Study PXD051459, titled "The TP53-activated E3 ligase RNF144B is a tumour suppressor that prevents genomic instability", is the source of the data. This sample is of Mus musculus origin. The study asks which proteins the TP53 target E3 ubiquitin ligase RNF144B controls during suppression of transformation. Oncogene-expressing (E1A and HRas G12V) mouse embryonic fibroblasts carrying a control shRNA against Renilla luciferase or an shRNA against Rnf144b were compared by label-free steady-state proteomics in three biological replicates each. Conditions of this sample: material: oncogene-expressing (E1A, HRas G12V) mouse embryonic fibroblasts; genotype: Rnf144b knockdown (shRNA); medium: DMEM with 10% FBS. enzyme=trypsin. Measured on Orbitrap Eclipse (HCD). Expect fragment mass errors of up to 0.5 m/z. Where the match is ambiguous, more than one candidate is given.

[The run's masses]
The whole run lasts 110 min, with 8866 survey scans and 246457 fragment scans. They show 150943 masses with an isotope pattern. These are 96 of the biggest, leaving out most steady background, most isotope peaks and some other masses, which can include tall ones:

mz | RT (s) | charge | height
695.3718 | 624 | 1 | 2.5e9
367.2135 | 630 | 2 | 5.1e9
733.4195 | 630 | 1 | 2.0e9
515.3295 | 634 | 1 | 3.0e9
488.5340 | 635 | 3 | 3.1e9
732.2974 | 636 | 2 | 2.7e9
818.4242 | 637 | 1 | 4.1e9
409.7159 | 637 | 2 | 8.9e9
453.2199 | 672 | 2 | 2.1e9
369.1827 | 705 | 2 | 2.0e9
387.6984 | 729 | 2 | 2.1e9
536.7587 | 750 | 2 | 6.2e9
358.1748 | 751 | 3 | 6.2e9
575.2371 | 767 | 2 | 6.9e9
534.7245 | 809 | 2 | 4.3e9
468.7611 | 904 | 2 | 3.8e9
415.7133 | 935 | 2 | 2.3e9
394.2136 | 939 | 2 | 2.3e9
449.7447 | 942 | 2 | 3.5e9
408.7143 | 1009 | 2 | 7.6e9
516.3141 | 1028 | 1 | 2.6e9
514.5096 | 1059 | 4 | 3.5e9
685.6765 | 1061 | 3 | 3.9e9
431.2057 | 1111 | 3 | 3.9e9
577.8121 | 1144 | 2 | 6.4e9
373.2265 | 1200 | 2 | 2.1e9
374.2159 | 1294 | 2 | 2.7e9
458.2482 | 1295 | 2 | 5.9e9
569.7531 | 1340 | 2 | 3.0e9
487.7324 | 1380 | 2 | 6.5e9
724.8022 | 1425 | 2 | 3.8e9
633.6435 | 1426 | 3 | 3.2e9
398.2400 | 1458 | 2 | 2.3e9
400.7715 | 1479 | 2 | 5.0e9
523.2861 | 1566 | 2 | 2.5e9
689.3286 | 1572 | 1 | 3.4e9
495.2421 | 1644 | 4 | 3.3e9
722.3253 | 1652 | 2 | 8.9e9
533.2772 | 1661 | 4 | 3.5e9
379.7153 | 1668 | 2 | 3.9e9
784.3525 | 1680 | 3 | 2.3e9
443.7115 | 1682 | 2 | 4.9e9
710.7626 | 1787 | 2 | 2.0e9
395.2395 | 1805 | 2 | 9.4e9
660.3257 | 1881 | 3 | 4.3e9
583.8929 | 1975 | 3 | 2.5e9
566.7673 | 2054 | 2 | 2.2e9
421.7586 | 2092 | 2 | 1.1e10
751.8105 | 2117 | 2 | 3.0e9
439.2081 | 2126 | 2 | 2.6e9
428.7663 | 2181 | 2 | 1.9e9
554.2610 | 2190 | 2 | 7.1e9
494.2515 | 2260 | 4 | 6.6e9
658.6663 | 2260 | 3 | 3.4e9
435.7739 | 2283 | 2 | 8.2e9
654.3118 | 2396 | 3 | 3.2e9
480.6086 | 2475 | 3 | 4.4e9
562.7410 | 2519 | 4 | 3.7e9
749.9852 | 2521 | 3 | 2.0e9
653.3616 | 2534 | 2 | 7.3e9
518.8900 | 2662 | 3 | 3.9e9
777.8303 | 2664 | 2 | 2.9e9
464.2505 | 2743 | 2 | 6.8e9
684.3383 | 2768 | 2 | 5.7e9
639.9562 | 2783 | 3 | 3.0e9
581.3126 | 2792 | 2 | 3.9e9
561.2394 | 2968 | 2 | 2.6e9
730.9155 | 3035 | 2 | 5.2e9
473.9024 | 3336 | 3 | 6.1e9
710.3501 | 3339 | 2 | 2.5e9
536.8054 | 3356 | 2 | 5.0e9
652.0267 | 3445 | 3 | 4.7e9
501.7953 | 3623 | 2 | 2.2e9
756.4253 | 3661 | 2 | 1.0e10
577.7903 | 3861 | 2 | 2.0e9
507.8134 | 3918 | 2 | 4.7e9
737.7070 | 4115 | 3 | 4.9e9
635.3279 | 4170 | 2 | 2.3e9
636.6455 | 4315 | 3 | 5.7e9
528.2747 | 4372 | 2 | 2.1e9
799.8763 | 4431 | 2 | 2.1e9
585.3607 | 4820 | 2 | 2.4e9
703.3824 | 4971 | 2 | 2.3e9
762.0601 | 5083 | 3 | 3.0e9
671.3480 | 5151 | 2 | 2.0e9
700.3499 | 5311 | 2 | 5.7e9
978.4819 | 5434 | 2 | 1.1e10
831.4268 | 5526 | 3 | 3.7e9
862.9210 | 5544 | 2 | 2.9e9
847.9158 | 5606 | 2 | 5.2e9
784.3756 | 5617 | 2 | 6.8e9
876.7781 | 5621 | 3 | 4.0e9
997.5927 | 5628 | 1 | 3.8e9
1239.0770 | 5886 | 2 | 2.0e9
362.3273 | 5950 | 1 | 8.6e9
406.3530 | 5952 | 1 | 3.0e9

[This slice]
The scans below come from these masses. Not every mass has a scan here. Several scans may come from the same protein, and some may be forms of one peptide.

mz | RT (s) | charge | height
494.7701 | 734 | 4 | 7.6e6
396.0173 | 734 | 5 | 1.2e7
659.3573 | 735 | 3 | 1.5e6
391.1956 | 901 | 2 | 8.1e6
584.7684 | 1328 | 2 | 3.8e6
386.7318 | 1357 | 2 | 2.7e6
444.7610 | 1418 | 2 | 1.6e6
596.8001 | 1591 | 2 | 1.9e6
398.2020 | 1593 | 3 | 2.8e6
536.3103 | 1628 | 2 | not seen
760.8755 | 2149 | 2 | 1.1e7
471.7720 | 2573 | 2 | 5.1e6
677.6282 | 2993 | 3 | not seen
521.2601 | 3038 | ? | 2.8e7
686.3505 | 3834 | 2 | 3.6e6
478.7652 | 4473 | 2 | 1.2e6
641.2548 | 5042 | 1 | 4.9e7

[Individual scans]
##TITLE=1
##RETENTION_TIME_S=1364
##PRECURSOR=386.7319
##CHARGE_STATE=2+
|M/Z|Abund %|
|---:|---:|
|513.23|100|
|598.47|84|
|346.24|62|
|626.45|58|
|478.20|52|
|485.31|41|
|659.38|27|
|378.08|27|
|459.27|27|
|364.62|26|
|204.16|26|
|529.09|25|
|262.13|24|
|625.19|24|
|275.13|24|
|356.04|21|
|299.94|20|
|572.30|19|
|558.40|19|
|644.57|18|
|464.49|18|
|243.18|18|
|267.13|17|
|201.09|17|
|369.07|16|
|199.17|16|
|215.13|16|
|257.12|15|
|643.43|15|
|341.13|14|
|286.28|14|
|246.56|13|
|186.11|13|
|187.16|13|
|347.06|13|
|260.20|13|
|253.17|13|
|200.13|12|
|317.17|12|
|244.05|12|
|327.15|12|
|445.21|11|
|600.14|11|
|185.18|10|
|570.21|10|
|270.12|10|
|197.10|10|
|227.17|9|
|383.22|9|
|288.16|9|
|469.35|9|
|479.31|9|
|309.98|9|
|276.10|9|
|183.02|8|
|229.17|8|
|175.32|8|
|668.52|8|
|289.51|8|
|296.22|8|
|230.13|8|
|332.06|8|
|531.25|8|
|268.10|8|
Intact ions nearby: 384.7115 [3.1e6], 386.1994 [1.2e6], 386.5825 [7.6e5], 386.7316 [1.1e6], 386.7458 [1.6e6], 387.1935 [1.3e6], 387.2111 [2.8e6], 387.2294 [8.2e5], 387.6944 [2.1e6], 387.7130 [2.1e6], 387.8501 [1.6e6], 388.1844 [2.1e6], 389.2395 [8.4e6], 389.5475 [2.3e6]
Top candidate: EALIAAGK [90%]; else EALLQAK [5%]
Different peptides fit this precursor.
From: Lysine-specific demethylase 6A (Kdm6a, O70546)
Labelled peaks for the first candidate: 183.02 b2-18, 186.11 y2-18, 201.09 b2, 204.16 y2, 257.12 y3-18, 275.13 y3, 286.28 a3, 296.22 b3-18, 346.24 y4, 459.27 y5, 572.30 y6, 626.45 b7, 643.43 y7

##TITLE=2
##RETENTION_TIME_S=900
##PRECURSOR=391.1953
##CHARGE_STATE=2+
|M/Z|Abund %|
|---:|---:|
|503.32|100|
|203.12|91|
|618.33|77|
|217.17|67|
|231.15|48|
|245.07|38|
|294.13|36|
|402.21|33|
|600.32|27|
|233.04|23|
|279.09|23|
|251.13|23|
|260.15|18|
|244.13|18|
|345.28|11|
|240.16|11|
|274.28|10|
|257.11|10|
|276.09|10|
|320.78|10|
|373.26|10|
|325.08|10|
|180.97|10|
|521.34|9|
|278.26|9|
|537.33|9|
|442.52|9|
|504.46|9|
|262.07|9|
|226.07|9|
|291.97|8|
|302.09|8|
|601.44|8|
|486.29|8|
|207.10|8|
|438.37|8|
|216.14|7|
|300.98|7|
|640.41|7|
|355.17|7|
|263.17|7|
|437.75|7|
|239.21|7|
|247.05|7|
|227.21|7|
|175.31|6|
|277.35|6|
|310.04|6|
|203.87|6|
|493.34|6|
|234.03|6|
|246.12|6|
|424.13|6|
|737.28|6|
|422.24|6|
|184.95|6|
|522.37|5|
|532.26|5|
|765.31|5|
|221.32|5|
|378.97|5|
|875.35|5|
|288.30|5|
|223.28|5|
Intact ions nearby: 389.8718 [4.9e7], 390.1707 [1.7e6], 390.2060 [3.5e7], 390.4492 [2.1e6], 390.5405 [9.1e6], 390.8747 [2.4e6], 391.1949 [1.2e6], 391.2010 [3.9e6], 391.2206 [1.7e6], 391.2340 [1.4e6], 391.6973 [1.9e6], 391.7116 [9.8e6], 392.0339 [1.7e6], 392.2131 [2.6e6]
Top candidate: YDTGAVR [98%]
From: E3 SUMO-protein ligase RanBP2 (Ranbp2, Q9ERU9)
Labelled peaks: 251.13 a2, 257.11 y2-17, 274.28 y2, 279.09 b2, 345.28 y3, 402.21 y4, 486.29 y5-17, 503.32 y5, 504.46 y5 isotope, 600.32 y6-18, 601.44 y6-18 isotope, 618.33 y6

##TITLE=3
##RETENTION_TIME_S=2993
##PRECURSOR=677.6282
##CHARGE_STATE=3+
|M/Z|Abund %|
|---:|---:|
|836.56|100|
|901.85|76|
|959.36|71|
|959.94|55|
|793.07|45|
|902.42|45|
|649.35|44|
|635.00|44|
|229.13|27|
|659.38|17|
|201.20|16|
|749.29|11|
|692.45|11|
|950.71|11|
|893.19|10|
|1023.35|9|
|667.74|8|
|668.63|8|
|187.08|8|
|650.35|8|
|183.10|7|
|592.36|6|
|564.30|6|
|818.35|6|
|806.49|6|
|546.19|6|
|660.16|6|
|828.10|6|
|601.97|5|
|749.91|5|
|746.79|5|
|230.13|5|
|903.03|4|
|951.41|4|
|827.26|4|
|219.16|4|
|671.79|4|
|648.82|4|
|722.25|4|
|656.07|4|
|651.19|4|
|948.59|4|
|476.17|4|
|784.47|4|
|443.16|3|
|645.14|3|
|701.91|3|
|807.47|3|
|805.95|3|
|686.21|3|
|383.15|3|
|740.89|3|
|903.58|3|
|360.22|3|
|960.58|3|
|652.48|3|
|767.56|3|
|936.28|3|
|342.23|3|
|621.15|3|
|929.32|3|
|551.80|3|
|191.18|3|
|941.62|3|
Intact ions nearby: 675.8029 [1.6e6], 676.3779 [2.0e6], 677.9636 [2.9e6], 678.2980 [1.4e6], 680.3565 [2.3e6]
Top candidate: IDMSSNN(+0.98)GC(+57.02)MRDPTLYR [85%]
From: Bifunctional glutamate/proline--tRNA ligase (Eprs1, Q8CGC7)
Labelled peaks: 201.20 a2, 229.13 b2, 342.23 b3-18, 360.22 b3, 635.00 y10^2, 649.35 y5, 650.35 y5 isotope, 692.45 y11^2, 749.29 y12^2, 793.07 y13^2, 836.56 y14^2, 893.19 y15-18^2 or y15-17^2, 901.85 y15^2, 950.71 y16-18^2 or y16-17^2, 959.36 y16^2

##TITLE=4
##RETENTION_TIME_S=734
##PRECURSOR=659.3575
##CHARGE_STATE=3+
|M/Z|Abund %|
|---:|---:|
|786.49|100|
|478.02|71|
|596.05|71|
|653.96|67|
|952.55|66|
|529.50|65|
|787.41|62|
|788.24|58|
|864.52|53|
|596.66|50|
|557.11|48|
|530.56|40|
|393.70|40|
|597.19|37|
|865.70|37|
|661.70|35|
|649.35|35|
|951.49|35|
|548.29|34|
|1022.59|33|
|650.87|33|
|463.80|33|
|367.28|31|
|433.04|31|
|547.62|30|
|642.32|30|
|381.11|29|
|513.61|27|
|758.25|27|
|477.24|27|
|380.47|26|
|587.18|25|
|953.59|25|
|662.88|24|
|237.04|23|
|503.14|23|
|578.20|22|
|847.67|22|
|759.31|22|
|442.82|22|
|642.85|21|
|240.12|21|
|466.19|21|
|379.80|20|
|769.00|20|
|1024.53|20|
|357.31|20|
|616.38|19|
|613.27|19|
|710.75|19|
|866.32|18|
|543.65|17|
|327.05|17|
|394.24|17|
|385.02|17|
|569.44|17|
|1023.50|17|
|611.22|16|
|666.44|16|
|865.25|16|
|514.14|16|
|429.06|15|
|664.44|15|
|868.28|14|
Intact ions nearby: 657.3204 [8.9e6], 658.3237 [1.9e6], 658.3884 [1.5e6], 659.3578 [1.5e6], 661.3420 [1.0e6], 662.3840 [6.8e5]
Top candidate: PIRPGQHPAASPTHPGTVR [99%]
From: Kinesin-1 heavy chain (Kif5b, Q61768)
Labelled peaks: 367.28 b3, 393.70 b7^2, 478.02 b9^2, 513.61 b10^2, 529.50 y5, 547.62 y11^2, 557.11 b11^2, 596.05 y12^2, 649.35 b6, 664.44 y13^2, 666.44 y6, 786.49 b7, 787.41 b7 isotope, 864.52 y8, 951.49 y9, 1022.59 y10, 1023.50 y10 isotope

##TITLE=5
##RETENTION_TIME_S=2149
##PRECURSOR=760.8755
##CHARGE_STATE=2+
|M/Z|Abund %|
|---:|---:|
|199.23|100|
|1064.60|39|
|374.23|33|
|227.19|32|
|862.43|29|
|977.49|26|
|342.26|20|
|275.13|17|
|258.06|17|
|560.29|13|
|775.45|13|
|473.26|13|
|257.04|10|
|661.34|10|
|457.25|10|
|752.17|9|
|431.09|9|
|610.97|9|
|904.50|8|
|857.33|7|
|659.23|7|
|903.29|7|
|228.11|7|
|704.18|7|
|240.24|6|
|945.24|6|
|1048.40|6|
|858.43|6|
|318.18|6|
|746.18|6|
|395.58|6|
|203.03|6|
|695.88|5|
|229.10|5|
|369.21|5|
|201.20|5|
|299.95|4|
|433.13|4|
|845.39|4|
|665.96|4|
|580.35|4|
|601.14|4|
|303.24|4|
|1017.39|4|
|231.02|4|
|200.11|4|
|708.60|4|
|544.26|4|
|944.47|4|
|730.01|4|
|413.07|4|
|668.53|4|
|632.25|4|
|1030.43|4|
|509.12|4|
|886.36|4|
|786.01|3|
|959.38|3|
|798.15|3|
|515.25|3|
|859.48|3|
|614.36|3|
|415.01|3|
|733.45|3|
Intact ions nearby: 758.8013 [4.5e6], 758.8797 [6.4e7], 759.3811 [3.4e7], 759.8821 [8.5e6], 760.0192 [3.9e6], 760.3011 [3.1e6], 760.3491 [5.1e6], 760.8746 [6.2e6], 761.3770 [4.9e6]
Top candidate: ILDDSDSNTSVVQK [99%]
From: E3 SUMO-protein ligase RanBP2 (Ranbp2, Q9ERU9)
Labelled peaks: 199.23 a2, 227.19 b2, 258.06 y2-17, 275.13 y2, 342.26 b3, 374.23 y3, 457.25 b4, 473.26 y4, 544.26 b5, 560.29 y5, 659.23 b6, 661.34 y6, 752.17 precursor-18^2, 775.45 y7, 845.39 y8-17, 862.43 y8, 944.47 b9-17, 959.38 y9-18, 977.49 y9, 1030.43 b10-18, 1048.40 b10, 1064.60 y10

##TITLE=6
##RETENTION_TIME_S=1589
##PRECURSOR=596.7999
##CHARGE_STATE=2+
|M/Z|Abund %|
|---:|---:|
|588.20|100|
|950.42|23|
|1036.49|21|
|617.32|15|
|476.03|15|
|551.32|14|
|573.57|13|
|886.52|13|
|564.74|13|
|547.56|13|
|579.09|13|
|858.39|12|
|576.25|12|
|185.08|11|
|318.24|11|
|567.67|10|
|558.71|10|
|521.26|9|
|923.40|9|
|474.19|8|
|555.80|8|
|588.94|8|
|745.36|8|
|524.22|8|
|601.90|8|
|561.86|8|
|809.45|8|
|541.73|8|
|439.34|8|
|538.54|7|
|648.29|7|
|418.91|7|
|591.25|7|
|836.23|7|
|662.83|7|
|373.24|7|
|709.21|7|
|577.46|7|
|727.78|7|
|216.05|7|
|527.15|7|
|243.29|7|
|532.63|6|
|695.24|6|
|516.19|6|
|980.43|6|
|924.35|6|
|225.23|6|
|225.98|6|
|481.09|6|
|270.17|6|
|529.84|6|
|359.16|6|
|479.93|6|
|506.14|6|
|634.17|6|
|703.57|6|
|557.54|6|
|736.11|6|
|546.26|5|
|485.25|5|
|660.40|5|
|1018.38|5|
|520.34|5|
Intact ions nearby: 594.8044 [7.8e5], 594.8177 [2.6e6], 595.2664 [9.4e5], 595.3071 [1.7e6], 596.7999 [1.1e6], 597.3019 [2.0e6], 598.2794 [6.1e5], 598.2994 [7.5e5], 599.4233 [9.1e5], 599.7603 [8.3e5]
Top candidate: RLSMEQIC(+57.02)R [99%]
From: Serine/threonine-protein kinase SIK3 (Sik3, Q6P4S6)
Labelled peaks: 270.17 b2, 576.25 y4, 588.20 precursor-18^2, 617.32 b5, 745.36 b6, 858.39 b7, 923.40 y7, 924.35 y7 isotope, 1036.49 y8

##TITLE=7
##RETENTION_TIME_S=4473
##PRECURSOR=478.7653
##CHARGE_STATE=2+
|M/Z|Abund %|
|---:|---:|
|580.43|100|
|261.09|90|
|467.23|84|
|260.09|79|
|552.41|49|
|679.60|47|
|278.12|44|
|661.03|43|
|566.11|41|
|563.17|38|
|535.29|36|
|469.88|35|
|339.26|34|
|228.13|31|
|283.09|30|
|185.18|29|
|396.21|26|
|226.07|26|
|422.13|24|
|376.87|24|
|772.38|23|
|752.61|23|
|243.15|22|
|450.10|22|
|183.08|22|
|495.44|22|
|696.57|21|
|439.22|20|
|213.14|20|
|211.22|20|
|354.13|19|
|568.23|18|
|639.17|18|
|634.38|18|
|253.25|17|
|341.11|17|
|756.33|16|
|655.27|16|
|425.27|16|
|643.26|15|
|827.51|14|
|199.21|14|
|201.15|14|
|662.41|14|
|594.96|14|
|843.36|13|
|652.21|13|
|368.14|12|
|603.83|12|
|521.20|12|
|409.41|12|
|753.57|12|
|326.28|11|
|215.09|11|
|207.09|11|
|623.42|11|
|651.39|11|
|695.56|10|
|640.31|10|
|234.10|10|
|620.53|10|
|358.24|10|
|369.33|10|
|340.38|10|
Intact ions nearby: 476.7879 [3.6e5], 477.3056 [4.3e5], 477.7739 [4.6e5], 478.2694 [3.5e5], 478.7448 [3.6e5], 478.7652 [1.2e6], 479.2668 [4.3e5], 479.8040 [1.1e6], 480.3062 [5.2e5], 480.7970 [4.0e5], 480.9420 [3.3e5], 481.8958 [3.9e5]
Top candidate: LAGPQLVQM [99%]
From: 26S proteasome regulatory subunit 6A (Psmc3, O88685)
Labelled peaks: 185.18 b2, 260.09 y2-18, 278.12 y2, 339.26 b4, 467.23 b5, 469.88 precursor-18^2, 580.43 b6, 662.41 b7-17, 772.38 y7, 843.36 y8

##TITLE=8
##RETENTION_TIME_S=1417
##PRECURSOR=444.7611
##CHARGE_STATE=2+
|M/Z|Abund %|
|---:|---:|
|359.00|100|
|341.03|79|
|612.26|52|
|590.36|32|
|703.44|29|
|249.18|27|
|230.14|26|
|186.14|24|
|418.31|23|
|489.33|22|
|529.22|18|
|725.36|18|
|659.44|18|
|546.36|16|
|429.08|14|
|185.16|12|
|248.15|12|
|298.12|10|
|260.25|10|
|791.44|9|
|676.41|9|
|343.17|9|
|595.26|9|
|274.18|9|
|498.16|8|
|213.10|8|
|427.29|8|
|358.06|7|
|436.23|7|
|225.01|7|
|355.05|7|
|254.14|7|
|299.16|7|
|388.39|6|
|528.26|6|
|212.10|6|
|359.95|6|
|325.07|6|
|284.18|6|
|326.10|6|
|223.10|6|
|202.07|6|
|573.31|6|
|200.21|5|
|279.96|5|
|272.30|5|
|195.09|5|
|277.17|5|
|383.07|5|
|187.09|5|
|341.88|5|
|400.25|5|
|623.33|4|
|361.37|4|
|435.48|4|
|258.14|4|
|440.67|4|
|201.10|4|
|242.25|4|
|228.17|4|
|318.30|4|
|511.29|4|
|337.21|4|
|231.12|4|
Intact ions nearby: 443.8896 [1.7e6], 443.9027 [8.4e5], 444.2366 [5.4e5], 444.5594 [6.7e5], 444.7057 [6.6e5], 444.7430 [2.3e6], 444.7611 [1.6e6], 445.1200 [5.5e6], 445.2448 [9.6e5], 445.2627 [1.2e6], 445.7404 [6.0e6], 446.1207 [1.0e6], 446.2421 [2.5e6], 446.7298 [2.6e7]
Top candidate: ANLTTQLK [90%]; else QTLQSAIK [5%]
Different peptides fit this precursor.
From: Transcription termination factor 2 (Ttf2, Q5NC05)
Labelled peaks for the first candidate: 186.14 b2, 242.25 y2-18, 260.25 y2, 388.39 y3, 400.25 b4, 489.33 y4, 573.31 y5-17, 590.36 y5, 612.26 b6-17, 703.44 y6, 725.36 b7-17

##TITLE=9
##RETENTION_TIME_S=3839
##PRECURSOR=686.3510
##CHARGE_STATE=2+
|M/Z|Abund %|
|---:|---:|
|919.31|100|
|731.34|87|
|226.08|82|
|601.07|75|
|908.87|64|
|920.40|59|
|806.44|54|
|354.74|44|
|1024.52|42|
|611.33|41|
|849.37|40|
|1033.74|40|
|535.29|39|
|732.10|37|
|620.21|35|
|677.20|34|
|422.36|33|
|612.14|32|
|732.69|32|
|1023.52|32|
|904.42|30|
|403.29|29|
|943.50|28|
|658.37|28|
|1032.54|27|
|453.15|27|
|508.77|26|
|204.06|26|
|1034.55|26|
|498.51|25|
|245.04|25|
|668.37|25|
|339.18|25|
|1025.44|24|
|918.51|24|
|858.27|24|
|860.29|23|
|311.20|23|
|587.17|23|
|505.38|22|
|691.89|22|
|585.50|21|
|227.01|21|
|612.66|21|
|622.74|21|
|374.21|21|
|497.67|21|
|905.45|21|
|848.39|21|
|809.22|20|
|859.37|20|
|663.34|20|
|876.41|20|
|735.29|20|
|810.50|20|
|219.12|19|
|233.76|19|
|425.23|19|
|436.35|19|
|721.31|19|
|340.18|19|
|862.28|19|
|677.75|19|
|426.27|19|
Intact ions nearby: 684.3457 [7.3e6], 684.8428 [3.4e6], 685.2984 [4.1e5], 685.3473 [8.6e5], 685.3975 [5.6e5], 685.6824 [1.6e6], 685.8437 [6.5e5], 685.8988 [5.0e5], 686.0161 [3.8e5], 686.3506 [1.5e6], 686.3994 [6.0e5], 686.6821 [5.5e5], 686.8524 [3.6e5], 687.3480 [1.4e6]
Top candidate: PQGGILADDMGLGK [99%]
From: Transcription termination factor 2 (Ttf2, Q5NC05)
Labelled peaks: 204.06 y2, 226.08 b2, 374.21 y4, 425.23 a5, 453.15 b5, 505.38 y5, 620.21 y6, 677.20 precursor-18^2, 735.29 y7, 806.44 y8, 849.37 b9-18, 919.31 y9, 920.40 y9 isotope, 1032.54 y10

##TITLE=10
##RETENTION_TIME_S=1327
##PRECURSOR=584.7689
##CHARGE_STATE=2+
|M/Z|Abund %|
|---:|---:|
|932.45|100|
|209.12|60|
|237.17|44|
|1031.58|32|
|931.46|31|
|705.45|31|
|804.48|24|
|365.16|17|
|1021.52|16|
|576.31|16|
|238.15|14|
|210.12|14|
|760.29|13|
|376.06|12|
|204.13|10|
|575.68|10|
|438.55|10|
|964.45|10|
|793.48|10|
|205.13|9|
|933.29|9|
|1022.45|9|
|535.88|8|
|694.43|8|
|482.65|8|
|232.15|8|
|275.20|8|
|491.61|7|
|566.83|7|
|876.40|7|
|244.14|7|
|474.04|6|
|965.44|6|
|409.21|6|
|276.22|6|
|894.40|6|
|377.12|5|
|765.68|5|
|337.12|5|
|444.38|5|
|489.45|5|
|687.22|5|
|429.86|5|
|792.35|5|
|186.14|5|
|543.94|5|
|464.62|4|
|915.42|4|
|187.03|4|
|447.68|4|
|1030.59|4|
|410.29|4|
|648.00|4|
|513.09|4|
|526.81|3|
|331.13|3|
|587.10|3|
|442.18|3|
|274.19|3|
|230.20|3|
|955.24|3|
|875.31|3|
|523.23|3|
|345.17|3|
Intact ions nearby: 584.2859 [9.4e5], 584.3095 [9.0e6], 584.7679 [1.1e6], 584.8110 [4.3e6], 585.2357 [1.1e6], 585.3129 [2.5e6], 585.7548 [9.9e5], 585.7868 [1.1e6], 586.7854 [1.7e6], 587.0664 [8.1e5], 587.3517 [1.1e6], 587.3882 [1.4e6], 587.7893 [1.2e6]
Top candidate: FGC(+57.02)VESGTSPK [99%]
From: LIM domain-containing protein 1 (Limd1, Q9QXD8)
Labelled peaks: 205.13 b2, 244.14 y2, 331.13 y3, 337.12 a3, 365.16 b3, 482.65 y9^2, 575.68 precursor-18^2, 576.31 y6, 705.45 y7, 804.48 y8, 964.45 y9, 965.44 y9 isotope, 1021.52 y10

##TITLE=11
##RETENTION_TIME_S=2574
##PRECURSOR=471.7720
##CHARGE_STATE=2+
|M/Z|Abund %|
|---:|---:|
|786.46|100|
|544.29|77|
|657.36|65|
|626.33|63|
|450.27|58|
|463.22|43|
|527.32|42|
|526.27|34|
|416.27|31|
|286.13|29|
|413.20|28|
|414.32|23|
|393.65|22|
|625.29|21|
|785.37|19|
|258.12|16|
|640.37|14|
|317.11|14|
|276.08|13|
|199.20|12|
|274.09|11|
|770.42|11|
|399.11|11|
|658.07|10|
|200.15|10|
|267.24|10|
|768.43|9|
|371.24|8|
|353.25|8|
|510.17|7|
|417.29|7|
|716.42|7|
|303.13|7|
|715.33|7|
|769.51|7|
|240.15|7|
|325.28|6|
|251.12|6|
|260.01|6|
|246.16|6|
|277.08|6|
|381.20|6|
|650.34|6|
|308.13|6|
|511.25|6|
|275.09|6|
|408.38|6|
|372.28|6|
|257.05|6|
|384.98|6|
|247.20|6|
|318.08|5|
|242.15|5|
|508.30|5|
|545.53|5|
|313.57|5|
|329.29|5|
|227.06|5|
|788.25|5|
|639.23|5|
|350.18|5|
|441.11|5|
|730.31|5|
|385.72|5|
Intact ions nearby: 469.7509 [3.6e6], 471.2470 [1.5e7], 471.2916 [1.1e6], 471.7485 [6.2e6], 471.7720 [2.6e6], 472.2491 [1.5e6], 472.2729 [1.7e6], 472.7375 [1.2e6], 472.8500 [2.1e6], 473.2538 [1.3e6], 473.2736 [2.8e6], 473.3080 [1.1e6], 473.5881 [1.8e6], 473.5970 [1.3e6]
Top candidate: GDIIQLQR [99%]
From: Bifunctional glutamate/proline--tRNA ligase (Eprs1, Q8CGC7)
Labelled peaks: 258.12 a3, 286.13 b3, 303.13 y2, 371.24 a4, 381.20 b4-18, 416.27 y3, 417.29 y3 isotope, 463.22 precursor-18^2, 510.17 b5-17, 527.32 b5, 544.29 y4, 640.37 b6, 657.36 y5, 768.43 b7, 770.42 y6

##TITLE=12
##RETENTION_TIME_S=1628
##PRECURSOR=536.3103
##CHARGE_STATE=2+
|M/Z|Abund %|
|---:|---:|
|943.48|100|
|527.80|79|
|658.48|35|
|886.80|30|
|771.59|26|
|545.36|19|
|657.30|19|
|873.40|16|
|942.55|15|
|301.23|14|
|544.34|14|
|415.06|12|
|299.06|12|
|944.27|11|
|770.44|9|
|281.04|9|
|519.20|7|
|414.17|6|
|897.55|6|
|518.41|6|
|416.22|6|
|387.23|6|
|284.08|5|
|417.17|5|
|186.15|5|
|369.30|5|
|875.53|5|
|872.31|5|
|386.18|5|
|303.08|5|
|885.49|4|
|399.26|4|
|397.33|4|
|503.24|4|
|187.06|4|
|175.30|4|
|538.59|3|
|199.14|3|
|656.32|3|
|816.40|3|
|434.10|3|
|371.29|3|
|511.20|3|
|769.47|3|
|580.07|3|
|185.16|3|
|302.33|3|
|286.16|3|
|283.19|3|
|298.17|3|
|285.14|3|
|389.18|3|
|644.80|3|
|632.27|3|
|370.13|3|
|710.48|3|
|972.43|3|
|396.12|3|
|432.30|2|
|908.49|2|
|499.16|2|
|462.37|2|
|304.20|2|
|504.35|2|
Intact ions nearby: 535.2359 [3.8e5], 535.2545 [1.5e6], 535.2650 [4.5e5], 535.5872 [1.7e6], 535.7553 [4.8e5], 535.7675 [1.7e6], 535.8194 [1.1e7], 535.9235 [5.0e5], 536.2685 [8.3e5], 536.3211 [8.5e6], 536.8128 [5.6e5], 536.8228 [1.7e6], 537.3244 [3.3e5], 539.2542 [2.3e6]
Relative to scan 11, this peptide measures about 129.08 Da heavier. Shared peaks include that scan's y2. Moved by the same mass: that scan's b5 to 656.32 (b6 here), b6 to 769.47 (b7 here), b7 to 897.55 (b8 here), y3 to 545.36 (y4 here).
Top candidate: KGDIIQ(+0.98)LQR [95%]
From: Bifunctional glutamate/proline--tRNA ligase (Eprs1, Q8CGC7)
Labelled peaks: 175.30 y1, 186.15 b2, 283.19 b3-18, 284.08 b3-17, 286.16 y2-17, 301.23 b3, 303.08 y2, 397.33 b4-17, 399.26 y3-17, 414.17 b4, 545.36 y4, 656.32 b6, 658.48 y5, 769.47 b7, 771.59 y6, 886.80 y7, 897.55 b8, 943.48 y8

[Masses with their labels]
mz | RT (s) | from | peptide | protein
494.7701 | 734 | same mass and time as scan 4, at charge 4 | PIRPGQHPAASPTHPGTVR | Kif5b
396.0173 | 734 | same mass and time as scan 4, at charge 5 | PIRPGQHPAASPTHPGTVR | Kif5b
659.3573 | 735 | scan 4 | PIRPGQHPAASPTHPGTVR | Kif5b
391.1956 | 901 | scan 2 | YDTGAVR | Ranbp2
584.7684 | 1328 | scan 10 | FGC(+57.02)VESGTSPK | Limd1
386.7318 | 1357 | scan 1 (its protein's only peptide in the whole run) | EALIAAGK | Kdm6a (rests on one peptide)
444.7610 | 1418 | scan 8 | ANLTTQLK | Ttf2
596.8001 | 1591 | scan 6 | RLSMEQIC(+57.02)R | Sik3
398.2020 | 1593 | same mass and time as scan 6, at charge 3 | RLSMEQIC(+57.02)R | Sik3
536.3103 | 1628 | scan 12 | KGDIIQ(+0.98)LQR | Eprs1
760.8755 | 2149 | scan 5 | ILDDSDSNTSVVQK | Ranbp2
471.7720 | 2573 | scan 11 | GDIIQLQR | Eprs1
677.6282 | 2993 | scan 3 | IDMSSNN(+0.98)GC(+57.02)MRDPTLYR | Eprs1
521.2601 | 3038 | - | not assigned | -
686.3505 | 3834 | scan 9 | PQGGILADDMGLGK | Ttf2
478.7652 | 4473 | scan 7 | LAGPQLVQM | Psmc3
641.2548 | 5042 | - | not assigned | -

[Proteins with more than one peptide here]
- Scans 2 and 5: 2 peptides of E3 SUMO-protein ligase RanBP2 (Ranbp2, Q9ERU9). These scans cover residues 422-428 and 721-734 of its 3053 residues.
- Scans 3, 11 and 12: 3 peptides of Bifunctional glutamate/proline--tRNA ligase (Eprs1, Q8CGC7). These scans cover residues 342-358 and 666-674 of its 1512 residues.
- Scans 8 and 9: 2 peptides of Transcription termination factor 2 (Ttf2, Q5NC05). These scans cover residues 391-398 and 565-578 of its 1138 residues.